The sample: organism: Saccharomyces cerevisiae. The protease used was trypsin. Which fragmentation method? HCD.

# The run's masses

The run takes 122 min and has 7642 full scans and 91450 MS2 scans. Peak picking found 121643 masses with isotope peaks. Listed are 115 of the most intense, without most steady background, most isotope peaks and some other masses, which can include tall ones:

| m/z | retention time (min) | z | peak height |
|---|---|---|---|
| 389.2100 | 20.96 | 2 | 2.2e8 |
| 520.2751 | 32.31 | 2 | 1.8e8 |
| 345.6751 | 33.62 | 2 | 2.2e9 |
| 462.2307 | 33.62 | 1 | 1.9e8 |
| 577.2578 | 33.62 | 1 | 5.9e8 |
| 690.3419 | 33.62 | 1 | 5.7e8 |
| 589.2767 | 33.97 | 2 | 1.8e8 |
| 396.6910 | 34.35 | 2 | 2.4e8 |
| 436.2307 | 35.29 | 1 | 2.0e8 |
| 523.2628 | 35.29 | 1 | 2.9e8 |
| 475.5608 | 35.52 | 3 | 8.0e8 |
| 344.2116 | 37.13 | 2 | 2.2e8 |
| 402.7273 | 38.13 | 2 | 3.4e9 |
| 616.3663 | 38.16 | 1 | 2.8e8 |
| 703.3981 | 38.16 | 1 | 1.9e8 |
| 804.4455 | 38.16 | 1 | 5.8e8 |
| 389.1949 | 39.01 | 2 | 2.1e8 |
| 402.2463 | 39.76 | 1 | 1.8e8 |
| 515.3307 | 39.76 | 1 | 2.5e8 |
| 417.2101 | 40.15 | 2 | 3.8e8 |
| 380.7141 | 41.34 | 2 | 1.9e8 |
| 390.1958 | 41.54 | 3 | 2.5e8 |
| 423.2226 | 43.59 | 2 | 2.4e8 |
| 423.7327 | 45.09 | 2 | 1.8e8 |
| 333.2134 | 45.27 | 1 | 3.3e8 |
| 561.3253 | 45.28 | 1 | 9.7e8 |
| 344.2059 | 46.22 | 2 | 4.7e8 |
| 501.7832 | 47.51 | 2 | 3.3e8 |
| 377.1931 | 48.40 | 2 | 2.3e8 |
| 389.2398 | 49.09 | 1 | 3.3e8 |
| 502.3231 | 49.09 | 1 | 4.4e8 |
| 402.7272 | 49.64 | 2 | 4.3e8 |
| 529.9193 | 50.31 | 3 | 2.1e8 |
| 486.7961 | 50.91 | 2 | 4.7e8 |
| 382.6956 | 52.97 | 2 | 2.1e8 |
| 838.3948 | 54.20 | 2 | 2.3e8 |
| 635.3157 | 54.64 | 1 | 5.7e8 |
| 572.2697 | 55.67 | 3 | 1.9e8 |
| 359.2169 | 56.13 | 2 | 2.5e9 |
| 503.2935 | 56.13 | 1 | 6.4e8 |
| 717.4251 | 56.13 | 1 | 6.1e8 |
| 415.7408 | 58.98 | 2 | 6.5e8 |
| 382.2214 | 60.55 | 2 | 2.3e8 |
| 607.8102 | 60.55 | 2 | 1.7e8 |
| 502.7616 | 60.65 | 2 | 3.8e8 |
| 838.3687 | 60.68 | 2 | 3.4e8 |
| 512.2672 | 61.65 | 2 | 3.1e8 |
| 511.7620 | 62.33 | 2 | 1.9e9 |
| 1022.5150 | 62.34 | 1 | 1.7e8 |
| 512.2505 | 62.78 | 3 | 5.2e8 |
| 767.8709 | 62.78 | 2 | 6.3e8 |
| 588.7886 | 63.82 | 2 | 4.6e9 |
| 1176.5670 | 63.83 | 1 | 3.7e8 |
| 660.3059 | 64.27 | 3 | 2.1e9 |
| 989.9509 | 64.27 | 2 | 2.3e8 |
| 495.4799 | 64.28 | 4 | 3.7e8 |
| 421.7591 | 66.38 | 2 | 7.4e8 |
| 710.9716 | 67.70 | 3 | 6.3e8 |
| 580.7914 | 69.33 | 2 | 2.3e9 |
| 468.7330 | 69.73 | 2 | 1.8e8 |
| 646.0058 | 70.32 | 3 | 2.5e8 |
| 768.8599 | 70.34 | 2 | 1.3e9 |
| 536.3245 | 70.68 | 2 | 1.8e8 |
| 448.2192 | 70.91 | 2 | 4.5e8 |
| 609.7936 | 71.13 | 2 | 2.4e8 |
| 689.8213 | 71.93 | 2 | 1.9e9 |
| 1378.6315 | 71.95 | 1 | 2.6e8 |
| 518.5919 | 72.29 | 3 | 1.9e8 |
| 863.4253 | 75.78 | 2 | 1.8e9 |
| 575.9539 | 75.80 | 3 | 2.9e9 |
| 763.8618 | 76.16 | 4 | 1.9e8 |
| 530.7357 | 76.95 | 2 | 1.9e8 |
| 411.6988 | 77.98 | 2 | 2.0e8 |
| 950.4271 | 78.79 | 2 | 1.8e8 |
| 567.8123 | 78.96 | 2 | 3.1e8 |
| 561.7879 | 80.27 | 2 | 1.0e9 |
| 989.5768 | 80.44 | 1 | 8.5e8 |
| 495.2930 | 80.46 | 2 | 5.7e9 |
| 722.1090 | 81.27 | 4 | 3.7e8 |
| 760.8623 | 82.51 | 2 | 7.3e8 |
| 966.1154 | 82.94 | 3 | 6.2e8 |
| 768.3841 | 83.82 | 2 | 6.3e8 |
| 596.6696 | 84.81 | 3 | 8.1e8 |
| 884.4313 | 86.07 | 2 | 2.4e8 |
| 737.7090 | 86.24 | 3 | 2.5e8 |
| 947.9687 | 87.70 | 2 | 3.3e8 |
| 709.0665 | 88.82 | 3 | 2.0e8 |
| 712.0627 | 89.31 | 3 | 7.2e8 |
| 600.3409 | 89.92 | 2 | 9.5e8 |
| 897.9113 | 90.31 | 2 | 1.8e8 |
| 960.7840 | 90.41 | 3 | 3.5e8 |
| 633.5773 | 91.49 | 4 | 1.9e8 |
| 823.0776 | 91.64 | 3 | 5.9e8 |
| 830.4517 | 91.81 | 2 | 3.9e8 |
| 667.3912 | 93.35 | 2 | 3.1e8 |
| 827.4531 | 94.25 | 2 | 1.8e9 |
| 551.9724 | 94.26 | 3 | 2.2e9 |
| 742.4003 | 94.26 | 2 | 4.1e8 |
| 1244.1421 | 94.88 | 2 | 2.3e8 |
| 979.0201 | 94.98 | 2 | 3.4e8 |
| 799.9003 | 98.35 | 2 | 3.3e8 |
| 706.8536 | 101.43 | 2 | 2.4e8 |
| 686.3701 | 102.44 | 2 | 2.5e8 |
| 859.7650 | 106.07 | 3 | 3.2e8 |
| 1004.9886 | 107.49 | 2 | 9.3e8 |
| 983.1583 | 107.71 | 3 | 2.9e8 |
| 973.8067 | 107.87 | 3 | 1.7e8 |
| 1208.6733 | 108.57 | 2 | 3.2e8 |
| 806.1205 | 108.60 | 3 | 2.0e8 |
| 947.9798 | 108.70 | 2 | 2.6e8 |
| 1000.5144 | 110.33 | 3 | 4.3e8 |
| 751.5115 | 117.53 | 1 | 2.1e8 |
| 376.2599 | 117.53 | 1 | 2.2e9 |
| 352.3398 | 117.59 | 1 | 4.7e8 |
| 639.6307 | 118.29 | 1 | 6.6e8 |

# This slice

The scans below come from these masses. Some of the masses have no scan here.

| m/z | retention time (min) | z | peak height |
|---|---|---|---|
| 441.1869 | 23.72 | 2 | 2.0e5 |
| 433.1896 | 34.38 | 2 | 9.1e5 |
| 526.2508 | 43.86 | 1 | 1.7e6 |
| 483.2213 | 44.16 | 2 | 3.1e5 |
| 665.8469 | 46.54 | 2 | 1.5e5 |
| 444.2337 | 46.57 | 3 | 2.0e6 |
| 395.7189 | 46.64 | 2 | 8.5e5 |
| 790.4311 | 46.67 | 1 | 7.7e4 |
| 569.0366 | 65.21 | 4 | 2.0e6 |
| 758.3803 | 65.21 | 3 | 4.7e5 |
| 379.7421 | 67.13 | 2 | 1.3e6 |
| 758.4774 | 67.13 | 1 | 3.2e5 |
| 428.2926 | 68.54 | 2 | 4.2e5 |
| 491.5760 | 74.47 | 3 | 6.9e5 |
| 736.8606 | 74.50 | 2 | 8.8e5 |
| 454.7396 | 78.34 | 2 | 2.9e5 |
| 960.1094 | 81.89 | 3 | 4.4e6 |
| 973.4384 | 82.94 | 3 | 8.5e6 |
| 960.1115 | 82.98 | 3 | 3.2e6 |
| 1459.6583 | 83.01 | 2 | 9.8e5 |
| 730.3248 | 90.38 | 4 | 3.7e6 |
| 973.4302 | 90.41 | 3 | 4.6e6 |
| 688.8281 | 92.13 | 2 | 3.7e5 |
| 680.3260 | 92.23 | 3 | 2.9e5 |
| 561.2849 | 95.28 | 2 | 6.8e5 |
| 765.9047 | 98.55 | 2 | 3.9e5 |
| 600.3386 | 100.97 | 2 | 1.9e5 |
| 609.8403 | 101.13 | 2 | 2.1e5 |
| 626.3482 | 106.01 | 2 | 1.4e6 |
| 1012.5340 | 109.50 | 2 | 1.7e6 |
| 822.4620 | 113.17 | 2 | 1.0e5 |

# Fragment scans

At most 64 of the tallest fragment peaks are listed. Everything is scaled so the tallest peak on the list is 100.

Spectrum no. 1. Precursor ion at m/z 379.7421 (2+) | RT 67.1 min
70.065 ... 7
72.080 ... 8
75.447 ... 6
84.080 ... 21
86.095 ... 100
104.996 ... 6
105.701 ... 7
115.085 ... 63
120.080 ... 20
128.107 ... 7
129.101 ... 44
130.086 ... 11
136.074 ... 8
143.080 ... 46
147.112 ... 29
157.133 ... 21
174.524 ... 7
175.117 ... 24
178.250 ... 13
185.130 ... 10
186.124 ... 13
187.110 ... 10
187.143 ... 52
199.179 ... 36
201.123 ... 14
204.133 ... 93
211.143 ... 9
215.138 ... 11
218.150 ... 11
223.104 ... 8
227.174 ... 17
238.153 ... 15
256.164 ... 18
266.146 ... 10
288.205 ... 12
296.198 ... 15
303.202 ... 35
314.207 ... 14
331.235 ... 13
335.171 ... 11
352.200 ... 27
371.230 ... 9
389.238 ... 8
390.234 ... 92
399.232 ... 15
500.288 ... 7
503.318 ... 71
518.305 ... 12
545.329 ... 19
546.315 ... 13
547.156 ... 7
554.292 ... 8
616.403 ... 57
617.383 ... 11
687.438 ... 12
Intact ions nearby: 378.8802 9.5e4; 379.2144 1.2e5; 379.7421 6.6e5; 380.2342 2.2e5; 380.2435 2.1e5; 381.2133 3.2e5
Peak labels:
72.080 imm V
84.080 imm K-17
86.095 imm L/I
115.085 a2
129.101 y1-18
130.086 y1-17
143.080 b2
147.112 y1
157.133 internal-AL-28
185.130 internal-AL
186.124 y2-18
187.110 y2-17
199.179 internal-LL-28
201.123 internal-LS
204.133 y2
227.174 internal-LL
238.153 b3-18
256.164 b3
296.198 internal-LLS-18
303.202 y3
314.207 internal-LLS
371.230 p-17(2+)
390.234 y4
503.318 y5
616.403 y6
687.438 y7
Leading candidate: AALLSVGK - confident

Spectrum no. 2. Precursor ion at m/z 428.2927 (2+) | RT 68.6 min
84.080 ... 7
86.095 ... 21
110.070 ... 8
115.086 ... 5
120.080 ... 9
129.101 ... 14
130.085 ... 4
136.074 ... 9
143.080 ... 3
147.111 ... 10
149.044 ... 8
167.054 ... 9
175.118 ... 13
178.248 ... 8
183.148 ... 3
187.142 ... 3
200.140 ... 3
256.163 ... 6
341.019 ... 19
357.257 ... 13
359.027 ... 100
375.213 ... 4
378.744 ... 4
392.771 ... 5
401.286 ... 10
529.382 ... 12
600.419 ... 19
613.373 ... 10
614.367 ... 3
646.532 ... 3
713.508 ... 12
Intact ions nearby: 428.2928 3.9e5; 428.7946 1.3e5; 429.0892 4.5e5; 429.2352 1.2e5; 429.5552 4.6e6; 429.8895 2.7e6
Peak labels:
84.080 imm K-17
86.095 imm L/I
115.086 a2
143.080 b2
175.118 y1
256.163 b3
357.257 y6(2+)
392.771 y7(2+)
401.286 y3
529.382 y4
600.419 y5
713.508 y6
Leading candidate: AALAKLLR - confident

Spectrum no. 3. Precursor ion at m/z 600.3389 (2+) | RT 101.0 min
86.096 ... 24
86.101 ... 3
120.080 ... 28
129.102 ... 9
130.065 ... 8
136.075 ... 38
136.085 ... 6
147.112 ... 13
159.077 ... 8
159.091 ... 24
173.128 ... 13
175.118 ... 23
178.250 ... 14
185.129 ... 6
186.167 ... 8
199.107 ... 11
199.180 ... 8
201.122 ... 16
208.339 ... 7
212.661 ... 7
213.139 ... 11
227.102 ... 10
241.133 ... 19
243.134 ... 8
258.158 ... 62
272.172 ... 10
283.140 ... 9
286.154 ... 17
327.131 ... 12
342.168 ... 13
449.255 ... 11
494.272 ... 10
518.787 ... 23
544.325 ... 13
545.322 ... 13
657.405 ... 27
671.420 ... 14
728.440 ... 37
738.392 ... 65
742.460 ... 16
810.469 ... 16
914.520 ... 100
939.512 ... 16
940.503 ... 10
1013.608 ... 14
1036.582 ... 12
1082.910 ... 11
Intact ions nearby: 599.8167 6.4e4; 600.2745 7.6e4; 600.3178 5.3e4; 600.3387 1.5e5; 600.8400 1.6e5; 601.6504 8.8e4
Peak labels:
86.096 imm L/I
159.091 imm W
175.118 y1
185.129 internal-AI
258.158 a2
286.154 b2
449.255 y8-17(2+)
544.325 y5
657.405 y6
728.440 y7
914.520 y8
Leading candidate: WVWAIQGAIR - confident

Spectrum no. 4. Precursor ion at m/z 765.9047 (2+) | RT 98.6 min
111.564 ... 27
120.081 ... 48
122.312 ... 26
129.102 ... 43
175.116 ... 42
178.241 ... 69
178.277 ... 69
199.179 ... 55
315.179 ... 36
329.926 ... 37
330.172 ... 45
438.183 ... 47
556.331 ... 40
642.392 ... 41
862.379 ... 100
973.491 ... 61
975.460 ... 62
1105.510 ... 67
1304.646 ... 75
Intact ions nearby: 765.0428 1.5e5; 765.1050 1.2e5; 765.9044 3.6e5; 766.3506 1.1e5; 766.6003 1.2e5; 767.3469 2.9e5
Peak labels:
175.116 y1
199.179 a2
556.331 b5
862.379 y7
975.460 y8
1304.646 y11
Leading candidate: LLSIEILEDDSQR - likely

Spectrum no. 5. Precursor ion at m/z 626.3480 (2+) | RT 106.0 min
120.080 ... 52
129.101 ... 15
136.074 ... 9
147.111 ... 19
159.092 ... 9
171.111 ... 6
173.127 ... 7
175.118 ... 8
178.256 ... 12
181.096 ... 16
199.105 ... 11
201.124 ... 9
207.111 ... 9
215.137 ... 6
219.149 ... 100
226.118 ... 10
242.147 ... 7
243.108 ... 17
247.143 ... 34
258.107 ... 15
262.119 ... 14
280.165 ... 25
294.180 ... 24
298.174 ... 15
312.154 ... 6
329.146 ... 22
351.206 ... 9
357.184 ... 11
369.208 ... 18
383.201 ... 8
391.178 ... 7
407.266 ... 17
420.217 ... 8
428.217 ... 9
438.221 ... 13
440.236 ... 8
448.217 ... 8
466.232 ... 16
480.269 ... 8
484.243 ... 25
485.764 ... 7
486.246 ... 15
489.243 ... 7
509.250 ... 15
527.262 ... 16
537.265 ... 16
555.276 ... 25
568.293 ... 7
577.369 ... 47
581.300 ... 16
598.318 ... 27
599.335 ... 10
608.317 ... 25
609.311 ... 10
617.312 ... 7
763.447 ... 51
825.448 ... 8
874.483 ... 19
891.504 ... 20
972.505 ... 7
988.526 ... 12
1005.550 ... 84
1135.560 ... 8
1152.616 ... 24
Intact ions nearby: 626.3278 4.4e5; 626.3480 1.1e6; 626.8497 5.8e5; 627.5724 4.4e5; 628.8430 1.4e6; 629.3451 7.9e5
Peak labels:
120.080 imm F
129.101 y1-18
147.111 y1
159.092 imm W
171.111 internal-GL
219.149 a2
243.108 internal-NQ
247.143 b2
262.119 internal-FN
294.180 y2
407.266 y3
489.243 b4
568.293 y9-17(2+)
577.369 y5
763.447 y6
874.483 y7-17
891.504 y7
988.526 y8-17
1005.550 y8
1152.616 y9
Leading candidate: VFNQWGLLFK - confident

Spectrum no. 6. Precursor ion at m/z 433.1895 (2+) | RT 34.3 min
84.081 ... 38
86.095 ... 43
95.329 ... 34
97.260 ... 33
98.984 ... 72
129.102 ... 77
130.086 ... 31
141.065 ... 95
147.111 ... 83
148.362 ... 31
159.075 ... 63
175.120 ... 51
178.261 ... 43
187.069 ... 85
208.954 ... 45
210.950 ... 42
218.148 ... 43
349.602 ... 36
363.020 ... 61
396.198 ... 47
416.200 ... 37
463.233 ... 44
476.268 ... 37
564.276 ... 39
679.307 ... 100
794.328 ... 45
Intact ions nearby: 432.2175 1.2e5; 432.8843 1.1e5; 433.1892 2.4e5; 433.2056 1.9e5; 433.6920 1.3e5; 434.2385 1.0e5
Peak labels:
84.081 imm K-17
129.102 y1-18
130.086 y1-17
147.111 y1
159.075 a2
187.069 b2
218.148 y2
463.233 y4
564.276 y5
679.307 y6
794.328 y7
Leading candidate: ADDTMNAK - confident

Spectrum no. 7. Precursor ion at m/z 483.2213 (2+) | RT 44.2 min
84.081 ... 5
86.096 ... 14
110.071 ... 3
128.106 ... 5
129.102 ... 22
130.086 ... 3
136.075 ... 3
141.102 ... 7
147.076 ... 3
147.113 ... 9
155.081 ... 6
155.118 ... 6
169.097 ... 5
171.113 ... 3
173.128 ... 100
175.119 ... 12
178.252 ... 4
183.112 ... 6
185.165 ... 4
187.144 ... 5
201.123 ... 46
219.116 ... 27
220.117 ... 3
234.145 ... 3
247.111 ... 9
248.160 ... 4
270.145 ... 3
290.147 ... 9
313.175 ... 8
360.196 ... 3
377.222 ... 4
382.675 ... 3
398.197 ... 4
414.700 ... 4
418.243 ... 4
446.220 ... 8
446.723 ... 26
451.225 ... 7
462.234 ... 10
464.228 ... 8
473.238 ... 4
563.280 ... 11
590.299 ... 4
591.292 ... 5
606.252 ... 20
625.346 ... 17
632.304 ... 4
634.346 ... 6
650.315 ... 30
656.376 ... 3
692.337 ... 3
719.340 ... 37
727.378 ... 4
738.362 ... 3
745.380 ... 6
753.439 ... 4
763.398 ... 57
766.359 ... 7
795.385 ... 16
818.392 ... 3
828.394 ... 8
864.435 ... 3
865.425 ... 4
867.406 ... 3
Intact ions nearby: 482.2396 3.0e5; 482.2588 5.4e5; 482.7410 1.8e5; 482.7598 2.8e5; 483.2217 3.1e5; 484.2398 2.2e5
Peak labels:
86.096 imm L/I
175.119 y1
183.112 b2-64
219.116 a2
247.111 b2
290.147 y2
360.196 b3
451.225 p-64(2+)
606.252 y5
719.340 y6
818.392 y7
Leading candidate: M(ox)VLSNDDR - confident

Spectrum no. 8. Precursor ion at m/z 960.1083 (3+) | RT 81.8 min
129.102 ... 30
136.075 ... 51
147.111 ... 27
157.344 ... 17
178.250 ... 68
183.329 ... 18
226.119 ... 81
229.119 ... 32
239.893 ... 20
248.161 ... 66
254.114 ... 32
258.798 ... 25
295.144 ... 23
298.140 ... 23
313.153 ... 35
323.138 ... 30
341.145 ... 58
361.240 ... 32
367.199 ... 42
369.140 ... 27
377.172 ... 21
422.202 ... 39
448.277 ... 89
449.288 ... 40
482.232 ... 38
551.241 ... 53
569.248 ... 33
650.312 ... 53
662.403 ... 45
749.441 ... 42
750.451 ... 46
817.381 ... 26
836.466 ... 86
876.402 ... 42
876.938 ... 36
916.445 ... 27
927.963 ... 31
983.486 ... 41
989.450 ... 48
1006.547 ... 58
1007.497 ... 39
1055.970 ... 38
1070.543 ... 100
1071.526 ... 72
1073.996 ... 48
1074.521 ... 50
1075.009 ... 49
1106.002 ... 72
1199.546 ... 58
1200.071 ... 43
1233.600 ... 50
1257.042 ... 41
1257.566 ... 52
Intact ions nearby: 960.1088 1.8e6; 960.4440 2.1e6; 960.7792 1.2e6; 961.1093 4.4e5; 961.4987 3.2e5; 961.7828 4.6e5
Peak labels:
129.102 y1-18
136.075 imm Y
147.111 y1
226.119 a3
229.119 internal-LD
248.161 y2
254.114 b3
361.240 y3
367.199 b4
448.277 y4
482.232 b5
551.241 b6-18
569.248 b6
650.312 b7-18
662.403 y6
749.441 y7
836.466 y8
989.450 y18-17(2+)
1006.547 y10-64
1070.543 y10
1073.996 y20-64(2+)
1106.002 y20(2+)
1233.600 y11
Leading candidate: D(-h2o)GVLDSVTDQDSKDSTYSM(ox)SSTLSLTK - likely

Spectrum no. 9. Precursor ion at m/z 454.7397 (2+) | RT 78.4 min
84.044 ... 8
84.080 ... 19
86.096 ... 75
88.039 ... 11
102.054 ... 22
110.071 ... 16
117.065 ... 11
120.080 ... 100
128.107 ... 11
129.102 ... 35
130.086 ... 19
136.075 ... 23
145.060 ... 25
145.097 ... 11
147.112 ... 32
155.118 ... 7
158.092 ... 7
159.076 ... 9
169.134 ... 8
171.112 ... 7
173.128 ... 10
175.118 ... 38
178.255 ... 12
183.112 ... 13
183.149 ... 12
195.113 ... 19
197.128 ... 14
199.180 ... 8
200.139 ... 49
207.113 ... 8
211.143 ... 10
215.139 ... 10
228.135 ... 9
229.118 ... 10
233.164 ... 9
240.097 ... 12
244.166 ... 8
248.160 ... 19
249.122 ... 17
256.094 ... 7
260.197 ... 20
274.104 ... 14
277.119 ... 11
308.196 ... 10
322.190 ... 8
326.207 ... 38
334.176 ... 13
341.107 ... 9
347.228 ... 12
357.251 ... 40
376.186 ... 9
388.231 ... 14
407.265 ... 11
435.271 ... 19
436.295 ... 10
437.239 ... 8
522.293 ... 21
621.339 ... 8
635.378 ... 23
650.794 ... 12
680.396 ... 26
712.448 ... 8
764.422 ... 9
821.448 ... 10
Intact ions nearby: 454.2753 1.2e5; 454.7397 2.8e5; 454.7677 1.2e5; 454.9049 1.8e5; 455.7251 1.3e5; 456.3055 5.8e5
Peak labels:
84.044 imm E-18
84.080 imm K-17
86.096 imm L/I
88.039 imm D
102.054 imm E
117.065 a2
120.080 imm F
129.102 y1-18
130.086 y1-17
145.060 b2
147.112 y1
256.094 b3-18
260.197 y2
274.104 b3
376.186 internal-IDF
407.265 y3
522.293 y4
635.378 y5
764.422 y6
821.448 y7
Leading candidate: SGEIDFIK - confident

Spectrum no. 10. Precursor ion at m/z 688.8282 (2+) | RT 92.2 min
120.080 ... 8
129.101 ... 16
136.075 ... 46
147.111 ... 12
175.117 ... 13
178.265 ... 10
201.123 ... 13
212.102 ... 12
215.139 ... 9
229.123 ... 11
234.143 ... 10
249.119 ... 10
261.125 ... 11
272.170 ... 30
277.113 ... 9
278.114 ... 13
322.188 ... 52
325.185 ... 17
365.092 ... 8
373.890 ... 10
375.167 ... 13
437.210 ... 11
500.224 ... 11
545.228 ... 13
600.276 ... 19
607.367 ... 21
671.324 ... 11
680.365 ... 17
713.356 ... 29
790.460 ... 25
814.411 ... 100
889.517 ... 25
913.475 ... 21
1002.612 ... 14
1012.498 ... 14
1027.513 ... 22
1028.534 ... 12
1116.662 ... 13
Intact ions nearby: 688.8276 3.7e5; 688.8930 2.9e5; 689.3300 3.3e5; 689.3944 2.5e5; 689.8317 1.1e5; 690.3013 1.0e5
Peak labels:
120.080 imm F
136.075 imm Y
175.117 y1
201.123 internal-VT
215.139 internal-TL
278.114 internal-YN
322.188 y2
437.210 y3
545.228 b5-18
600.276 y4
713.356 y5
814.411 y6
913.475 y7
1027.513 y8
Leading candidate: EGYNVTLYDFR - confident

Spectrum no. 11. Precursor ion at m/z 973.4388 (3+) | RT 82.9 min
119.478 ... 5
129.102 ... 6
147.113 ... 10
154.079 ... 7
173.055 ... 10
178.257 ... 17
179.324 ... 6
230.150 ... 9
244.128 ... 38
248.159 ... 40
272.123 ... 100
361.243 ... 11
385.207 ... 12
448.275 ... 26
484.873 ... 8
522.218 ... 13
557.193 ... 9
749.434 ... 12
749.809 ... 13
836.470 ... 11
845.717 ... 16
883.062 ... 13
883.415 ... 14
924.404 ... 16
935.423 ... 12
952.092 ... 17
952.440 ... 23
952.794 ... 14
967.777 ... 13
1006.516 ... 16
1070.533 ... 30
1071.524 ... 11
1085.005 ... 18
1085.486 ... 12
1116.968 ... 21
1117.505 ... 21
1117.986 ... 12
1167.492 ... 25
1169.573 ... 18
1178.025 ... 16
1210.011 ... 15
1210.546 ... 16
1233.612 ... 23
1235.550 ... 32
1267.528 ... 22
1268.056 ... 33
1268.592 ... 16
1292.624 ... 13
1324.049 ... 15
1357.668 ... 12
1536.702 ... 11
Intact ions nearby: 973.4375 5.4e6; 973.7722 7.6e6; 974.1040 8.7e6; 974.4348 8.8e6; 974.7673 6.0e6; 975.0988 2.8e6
Peak labels:
129.102 y1-18
147.113 y1
173.055 b2
230.150 y2-18
244.128 a3
248.159 y2
272.123 b3
361.243 y3
385.207 b4
448.275 y4
522.218 b5
749.434 y7
836.470 y8
883.062 y24(3+)
1070.533 y10
1233.612 y11
1536.702 y14
Leading candidate: DGVLDSVTDQDSKDSTYSM(ox)SSTLSLTK and a sodium ion in place of a proton (+21.982 Da), position not fixed by the fragments - probable

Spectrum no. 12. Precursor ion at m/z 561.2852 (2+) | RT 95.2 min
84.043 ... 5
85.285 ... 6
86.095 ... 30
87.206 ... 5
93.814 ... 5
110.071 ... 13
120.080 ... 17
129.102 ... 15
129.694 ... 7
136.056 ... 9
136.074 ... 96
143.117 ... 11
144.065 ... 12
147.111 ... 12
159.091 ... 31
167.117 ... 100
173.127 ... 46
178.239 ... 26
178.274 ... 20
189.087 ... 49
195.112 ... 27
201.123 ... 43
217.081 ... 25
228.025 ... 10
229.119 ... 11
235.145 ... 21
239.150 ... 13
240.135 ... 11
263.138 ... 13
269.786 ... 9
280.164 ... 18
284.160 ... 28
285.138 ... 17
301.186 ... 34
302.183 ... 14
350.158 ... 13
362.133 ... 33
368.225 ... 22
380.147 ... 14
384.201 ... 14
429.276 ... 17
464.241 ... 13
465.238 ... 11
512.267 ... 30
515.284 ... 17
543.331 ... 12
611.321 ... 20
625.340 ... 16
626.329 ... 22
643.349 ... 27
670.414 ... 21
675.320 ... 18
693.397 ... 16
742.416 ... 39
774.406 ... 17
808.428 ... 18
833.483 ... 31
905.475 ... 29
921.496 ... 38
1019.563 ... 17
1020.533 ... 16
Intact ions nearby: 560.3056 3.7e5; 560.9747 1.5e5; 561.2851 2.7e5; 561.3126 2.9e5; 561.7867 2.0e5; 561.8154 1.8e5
Peak labels:
84.043 imm Q-17
86.095 imm L/I
110.071 imm H
120.080 imm F
136.074 imm Y
189.087 a2
217.081 b2
362.133 b3-18
368.225 y3
380.147 b3
384.201 internal-FHV
515.284 y4
626.329 y5-17
643.349 y5
742.416 y6
905.475 y7
Leading candidate: DTYVQFHVL - confident

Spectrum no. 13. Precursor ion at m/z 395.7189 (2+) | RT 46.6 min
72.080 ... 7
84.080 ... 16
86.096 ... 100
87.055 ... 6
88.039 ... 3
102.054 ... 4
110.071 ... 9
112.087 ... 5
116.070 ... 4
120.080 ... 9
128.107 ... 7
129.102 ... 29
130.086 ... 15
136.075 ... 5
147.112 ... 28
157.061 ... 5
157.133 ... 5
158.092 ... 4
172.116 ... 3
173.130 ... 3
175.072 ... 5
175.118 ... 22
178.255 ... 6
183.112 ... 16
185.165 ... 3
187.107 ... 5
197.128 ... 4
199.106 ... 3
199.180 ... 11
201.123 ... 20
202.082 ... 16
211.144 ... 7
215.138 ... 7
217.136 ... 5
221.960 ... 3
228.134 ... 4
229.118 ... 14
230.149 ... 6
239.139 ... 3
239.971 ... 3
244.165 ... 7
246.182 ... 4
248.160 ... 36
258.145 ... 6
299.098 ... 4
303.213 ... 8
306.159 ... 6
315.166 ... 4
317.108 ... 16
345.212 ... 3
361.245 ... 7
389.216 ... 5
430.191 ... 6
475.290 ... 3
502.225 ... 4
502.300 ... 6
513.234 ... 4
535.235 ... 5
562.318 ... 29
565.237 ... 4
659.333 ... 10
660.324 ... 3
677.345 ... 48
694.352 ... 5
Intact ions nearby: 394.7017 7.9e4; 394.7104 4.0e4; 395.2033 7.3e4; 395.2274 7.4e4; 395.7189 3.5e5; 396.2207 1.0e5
Peak labels:
84.080 imm K-17
86.096 imm L/I
87.055 imm N
88.039 imm D
129.102 y1-18
130.086 y1-17
147.112 y1
197.128 internal-IT-18
201.123 a2
202.082 internal-SN
215.138 internal-IT
228.134 internal-NI
229.118 b2
230.149 y2-18
248.160 y2
299.098 internal-DSN-18
315.166 internal-SNI
317.108 internal-DSN
361.245 y3
430.191 b4
475.290 y4
562.318 y5
659.333 y6-18
660.324 y6-17
677.345 y6
Leading candidate: LDSNITK - confident

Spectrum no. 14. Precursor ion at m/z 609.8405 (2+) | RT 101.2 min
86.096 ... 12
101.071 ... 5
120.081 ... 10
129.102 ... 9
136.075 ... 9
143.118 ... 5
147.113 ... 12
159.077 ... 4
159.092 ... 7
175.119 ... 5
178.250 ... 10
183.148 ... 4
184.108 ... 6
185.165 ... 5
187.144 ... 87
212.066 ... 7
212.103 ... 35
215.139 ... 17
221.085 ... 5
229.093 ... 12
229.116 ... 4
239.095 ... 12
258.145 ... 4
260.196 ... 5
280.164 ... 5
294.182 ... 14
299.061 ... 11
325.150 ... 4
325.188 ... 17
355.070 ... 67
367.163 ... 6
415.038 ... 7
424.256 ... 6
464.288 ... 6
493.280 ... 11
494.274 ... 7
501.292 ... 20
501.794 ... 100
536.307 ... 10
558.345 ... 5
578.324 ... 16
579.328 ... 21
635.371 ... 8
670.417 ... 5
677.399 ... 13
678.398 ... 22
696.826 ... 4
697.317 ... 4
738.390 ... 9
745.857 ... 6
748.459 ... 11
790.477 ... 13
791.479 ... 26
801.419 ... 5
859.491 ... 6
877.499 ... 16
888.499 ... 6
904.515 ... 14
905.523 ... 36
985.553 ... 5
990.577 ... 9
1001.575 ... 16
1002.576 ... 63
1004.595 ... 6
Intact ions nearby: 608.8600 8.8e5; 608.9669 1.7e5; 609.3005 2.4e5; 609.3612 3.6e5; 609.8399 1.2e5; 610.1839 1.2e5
Peak labels:
86.096 imm L/I
120.081 imm F
129.102 y1-18
147.113 y1
212.066 b2-17
229.093 b2
260.196 y2
325.150 b3-17
536.307 y4
635.371 y5
748.459 y6
859.491 y7-18
877.499 y7
990.577 y8
Leading candidate: NNLELVFELK - probable

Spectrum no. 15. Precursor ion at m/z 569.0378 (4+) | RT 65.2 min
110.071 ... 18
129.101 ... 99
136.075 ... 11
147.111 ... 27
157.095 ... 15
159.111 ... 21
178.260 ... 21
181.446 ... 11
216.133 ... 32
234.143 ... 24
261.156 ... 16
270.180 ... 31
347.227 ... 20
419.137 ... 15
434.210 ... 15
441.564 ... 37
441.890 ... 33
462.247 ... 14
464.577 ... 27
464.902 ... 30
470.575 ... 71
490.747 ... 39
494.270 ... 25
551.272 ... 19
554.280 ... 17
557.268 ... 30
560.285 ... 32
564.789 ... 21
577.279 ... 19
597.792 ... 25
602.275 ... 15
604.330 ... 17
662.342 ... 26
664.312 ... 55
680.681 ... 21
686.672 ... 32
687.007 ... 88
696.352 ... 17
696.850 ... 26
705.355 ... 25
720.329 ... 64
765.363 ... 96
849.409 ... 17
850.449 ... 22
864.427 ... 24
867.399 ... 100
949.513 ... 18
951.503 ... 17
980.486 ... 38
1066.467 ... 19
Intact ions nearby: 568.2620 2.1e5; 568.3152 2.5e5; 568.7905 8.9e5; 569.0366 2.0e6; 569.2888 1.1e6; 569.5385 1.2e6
Peak labels:
110.071 imm H
129.101 y1-18
147.111 y1
216.133 b2
234.143 y2
347.227 y3
419.137 internal-TSDD
441.564 b12(3+)
462.247 y4
470.575 b13(3+)
564.789 p-17(4+)
577.279 y5
602.275 y11(2+)
604.330 b11(2+)
664.312 y6
680.681 b19(3+)
686.672 y19(3+)
696.352 b13-18(2+)
696.850 b13-17(2+)
705.355 b13(2+)
765.363 y7
864.427 y8
Leading candidate: SKDGDKVNLLHDSVTSDDISK - confident

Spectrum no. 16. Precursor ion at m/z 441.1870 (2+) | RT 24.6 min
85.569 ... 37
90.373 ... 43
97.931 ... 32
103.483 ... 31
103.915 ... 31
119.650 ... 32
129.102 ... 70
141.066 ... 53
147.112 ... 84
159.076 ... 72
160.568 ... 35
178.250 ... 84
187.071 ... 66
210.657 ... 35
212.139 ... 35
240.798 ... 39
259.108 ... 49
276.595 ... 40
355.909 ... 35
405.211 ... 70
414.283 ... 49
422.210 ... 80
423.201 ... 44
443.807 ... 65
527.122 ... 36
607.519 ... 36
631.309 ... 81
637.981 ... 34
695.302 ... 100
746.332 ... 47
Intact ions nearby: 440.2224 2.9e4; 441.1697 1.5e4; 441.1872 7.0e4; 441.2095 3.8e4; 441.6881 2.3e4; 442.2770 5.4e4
Relative to scan 6, the neutral mass is about 16.00 Da heavier. Shared peaks include that scan's b2 and y1. Shifted by that mass: scan 6's y6 to 695.302.
Peak labels:
129.102 y1-18
147.112 y1
159.076 a2
187.071 b2
631.309 y6-64
695.302 y6
746.332 y7-64
Leading candidate: ADDTM(ox)NAK - probable

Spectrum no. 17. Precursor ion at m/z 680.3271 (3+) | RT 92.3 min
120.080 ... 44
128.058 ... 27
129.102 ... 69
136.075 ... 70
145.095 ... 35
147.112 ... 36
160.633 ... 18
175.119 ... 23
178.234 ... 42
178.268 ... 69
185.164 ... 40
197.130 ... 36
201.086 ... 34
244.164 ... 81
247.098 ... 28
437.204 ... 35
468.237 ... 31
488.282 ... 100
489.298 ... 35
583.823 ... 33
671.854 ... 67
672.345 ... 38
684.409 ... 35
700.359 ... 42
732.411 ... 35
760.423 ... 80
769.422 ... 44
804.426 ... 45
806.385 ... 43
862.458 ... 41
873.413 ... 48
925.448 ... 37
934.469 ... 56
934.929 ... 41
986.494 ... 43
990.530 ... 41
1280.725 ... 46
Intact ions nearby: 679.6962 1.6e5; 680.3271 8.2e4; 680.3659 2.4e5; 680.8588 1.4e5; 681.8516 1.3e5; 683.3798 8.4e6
Peak labels: nothing assigned
Leading candidate: no peptide assigned

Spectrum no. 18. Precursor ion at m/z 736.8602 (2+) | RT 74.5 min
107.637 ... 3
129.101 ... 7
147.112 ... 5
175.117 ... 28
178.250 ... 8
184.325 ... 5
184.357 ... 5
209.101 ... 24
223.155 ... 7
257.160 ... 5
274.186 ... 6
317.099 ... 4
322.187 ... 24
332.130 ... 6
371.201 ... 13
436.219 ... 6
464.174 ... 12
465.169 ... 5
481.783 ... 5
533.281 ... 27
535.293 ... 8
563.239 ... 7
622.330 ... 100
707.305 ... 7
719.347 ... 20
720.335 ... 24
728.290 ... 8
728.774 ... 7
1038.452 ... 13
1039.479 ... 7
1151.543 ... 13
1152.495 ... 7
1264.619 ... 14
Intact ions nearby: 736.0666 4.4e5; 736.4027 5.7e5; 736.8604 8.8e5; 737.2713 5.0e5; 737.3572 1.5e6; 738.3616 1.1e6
Peak labels:
175.117 y1
209.101 b2
322.187 b3
533.281 y4
1038.452 y9
1151.543 y10
1264.619 y11
Leading candidate: AHLLSDSTDPFNR - probable

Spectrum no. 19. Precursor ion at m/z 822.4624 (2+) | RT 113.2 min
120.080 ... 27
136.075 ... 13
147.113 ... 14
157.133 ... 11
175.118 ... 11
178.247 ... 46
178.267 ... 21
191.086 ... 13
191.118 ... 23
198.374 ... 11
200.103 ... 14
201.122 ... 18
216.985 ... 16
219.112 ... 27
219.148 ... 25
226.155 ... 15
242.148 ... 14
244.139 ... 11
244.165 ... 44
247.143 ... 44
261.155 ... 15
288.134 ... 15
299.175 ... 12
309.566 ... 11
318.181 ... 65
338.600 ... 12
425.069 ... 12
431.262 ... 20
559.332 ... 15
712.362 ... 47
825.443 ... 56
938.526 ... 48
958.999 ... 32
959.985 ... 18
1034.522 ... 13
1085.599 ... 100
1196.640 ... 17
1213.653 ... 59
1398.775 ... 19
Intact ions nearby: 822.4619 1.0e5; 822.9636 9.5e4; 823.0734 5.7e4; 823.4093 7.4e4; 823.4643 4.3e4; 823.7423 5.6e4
Peak labels:
120.080 imm F
136.075 imm Y
175.118 y1
191.118 internal-FA-28
201.122 internal-IS
219.112 internal-FA
219.148 a2
242.148 internal-LQ
247.143 b2
318.181 b3
431.262 b4
712.362 y6
825.443 y7
938.526 y8
1085.599 y9
1196.640 y10-17
1213.653 y10
Leading candidate: VFALQFIISSLSYR - confident

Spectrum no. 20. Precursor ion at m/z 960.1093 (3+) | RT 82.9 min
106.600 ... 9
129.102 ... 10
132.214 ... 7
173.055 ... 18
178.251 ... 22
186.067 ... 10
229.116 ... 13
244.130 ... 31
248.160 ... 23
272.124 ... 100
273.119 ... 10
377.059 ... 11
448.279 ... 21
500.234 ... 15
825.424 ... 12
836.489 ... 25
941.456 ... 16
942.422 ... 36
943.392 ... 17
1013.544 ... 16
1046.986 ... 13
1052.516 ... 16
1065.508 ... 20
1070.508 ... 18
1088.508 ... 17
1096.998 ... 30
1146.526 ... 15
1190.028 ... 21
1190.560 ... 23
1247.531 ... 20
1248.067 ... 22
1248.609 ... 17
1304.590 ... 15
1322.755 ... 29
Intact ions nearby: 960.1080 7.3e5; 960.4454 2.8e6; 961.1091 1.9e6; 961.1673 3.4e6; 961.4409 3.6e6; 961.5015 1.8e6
Peak labels:
129.102 y1-18
173.055 b2
229.116 internal-LD
244.130 a3
248.160 y2
272.124 b3
448.279 y4
500.234 b5
1052.516 y10
1096.998 y20(2+)
1146.526 y21(2+)
1190.028 y22(2+)
Leading candidate: DGVLDSVTDQDSKDSTYSM(ox)SST(-h2o)LSLTK - unlikely; else DGVLDSVTDQDSKDSTYS(-h2o)M(ox)SSTLSLTK - unlikely; else DGVLDSVTDQDSKDSTYSM(ox)S(-h2o)STLSLTK - unlikely; else DGVLDSVTDQDSKDSTYSM(ox)SS(-h2o)TLSLTK - unlikely

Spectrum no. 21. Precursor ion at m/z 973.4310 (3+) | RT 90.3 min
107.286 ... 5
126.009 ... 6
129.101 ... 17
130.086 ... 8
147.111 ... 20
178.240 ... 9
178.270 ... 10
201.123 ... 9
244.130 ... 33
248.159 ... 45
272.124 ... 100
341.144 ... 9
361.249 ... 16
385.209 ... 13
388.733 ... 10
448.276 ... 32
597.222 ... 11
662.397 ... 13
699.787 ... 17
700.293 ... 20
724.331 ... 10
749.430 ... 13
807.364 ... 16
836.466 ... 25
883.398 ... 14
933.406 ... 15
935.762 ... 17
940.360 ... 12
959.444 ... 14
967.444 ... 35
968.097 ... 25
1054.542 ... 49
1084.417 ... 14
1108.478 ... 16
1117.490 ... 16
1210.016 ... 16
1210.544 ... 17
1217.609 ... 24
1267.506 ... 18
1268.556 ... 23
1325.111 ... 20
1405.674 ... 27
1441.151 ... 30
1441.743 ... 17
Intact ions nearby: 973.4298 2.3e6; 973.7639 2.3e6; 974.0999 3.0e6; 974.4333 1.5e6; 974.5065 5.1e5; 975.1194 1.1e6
Same precursor as scan 11, but 7 min later. A modification may sit on another residue here, which would move the fragments between the two sites. Recurring here: that scan's b3, b4, y1, y2, y3, y4, y7 and y8.
Peak labels:
129.101 y1-18
130.086 y1-17
147.111 y1
201.123 internal-VT
244.130 a3
248.159 y2
272.124 b3
361.249 y3
385.209 b4
448.276 y4
662.397 y6
699.787 b13(2+)
700.293 b13(2+) M+1
749.430 y7
836.466 y8
940.360 b9
967.444 p-18(3+)
1054.542 y10
1108.478 y20-17(2+)
1210.016 y22(2+)
1217.609 y11
1405.674 y13
Leading candidate: DGVLDSVTDQDSKDSTYSMSSTLSLTK plus a calcium ion in place of two protons (+37.947 Da), site not determined - probable

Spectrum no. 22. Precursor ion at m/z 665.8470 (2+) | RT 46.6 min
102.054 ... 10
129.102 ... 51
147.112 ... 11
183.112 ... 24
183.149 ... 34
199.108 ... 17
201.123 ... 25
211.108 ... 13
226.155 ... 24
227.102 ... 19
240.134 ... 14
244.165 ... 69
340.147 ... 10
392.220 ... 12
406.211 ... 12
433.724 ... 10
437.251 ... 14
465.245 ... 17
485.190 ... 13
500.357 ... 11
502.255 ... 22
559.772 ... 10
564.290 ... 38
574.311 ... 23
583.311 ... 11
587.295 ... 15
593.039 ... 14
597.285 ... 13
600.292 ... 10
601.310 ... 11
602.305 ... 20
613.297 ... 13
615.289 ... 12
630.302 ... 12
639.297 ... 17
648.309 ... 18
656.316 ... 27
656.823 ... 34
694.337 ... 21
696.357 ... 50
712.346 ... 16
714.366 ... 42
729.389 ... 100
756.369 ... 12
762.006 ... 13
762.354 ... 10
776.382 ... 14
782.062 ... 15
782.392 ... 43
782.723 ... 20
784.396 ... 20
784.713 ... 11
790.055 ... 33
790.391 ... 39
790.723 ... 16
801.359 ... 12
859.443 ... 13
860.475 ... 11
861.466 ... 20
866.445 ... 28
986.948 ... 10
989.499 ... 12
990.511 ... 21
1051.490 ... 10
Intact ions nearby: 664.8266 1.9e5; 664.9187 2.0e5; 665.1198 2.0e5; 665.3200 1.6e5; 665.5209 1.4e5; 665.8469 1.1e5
Peak labels:
102.054 imm E
433.724 y8(2+)
437.251 a4
465.245 b4
502.255 y9(2+)
559.772 y10(2+)
574.311 a5
600.292 y11-18(2+)
602.305 b5
729.389 y7
866.445 y8
Leading candidate: LVDHHPEGLSAR - probable

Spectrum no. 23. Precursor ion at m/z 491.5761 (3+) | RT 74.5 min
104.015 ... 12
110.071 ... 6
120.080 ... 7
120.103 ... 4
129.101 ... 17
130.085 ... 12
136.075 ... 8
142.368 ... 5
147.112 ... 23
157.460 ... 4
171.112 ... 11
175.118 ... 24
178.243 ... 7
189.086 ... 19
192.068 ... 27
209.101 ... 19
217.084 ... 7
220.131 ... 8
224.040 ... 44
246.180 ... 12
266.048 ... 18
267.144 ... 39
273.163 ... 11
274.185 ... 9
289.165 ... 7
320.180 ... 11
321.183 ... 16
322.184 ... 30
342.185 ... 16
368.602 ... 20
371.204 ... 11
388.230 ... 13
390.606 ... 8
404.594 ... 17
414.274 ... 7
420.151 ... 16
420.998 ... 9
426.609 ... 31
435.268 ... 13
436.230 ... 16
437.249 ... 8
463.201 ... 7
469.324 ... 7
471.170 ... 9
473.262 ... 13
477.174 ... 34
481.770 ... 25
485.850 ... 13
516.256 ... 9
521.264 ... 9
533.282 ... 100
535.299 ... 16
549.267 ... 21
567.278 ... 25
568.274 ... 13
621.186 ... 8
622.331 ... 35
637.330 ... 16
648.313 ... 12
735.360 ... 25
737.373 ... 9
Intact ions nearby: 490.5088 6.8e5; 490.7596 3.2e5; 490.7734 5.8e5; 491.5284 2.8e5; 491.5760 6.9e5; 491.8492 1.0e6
Same neutral mass as scan 18, at another charge and at about the same time. The peaks in common include scan 18's b2, b3, y1 and y4.
Peak labels:
110.071 imm H
120.080 imm F
175.118 y1
209.101 b2
267.144 y4(2+)
289.165 y2
322.184 b3
435.268 b4
436.230 y3
516.256 y4-17
533.282 y4
637.330 b6
648.313 y5
Leading candidate: AHLLSDSTDPFNR - confident

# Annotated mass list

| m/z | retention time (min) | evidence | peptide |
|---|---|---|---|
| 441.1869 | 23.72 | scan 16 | ADDTM(ox)NAK |
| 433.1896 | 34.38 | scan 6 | ADDTMNAK |
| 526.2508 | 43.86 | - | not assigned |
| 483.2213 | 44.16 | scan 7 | M(ox)VLSNDDR |
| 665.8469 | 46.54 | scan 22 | LVDHHPEGLSAR |
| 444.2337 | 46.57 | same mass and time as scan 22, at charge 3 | LVDHHPEGLSAR |
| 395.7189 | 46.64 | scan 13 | LDSNITK |
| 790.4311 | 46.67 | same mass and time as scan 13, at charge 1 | LDSNITK |
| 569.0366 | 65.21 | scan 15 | SKDGDKVNLLHDSVTSDDISK |
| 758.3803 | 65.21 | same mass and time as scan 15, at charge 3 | SKDGDKVNLLHDSVTSDDISK |
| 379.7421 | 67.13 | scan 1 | AALLSVGK |
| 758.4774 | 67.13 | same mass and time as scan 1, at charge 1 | AALLSVGK |
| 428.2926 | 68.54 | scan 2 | AALAKLLR |
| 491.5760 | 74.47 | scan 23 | AHLLSDSTDPFNR |
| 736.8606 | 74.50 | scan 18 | AHLLSDSTDPFNR |
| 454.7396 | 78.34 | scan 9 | SGEIDFIK |
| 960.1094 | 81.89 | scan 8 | D(-h2o)GVLDSVTDQDSKDSTYSM(ox)SSTLSLTK (uncertain) |
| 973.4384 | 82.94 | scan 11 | DGVLDSVTDQDSKDSTYSM(ox)SSTLSLTK with a sodium ion in place of a proton (+21.982 Da) (unlocalised) |
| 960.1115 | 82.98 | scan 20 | DGVLDSVTDQDSKDSTYSM(ox)SST(-h2o)LSLTK (only a guess) |
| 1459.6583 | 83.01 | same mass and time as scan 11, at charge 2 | DGVLDSVTDQDSKDSTYSM(ox)SSTLSLTK with a sodium ion in place of a proton (+21.982 Da) (unlocalised) |
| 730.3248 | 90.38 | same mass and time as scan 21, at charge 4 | DGVLDSVTDQDSKDSTYSMSSTLSLTK plus a calcium ion in place of two protons (+37.947 Da), site not determined |
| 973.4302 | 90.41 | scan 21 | DGVLDSVTDQDSKDSTYSMSSTLSLTK + a calcium ion in place of two protons (+37.947 Da) (site open) |
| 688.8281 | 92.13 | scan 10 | EGYNVTLYDFR |
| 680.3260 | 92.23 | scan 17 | not assigned |
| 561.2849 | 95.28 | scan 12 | DTYVQFHVL |
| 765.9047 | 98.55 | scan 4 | LLSIEILEDDSQR (uncertain) |
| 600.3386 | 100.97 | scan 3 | WVWAIQGAIR |
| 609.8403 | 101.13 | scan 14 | NNLELVFELK |
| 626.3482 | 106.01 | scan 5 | VFNQWGLLFK |
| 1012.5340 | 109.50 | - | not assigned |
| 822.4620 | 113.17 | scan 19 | VFALQFIISSLSYR |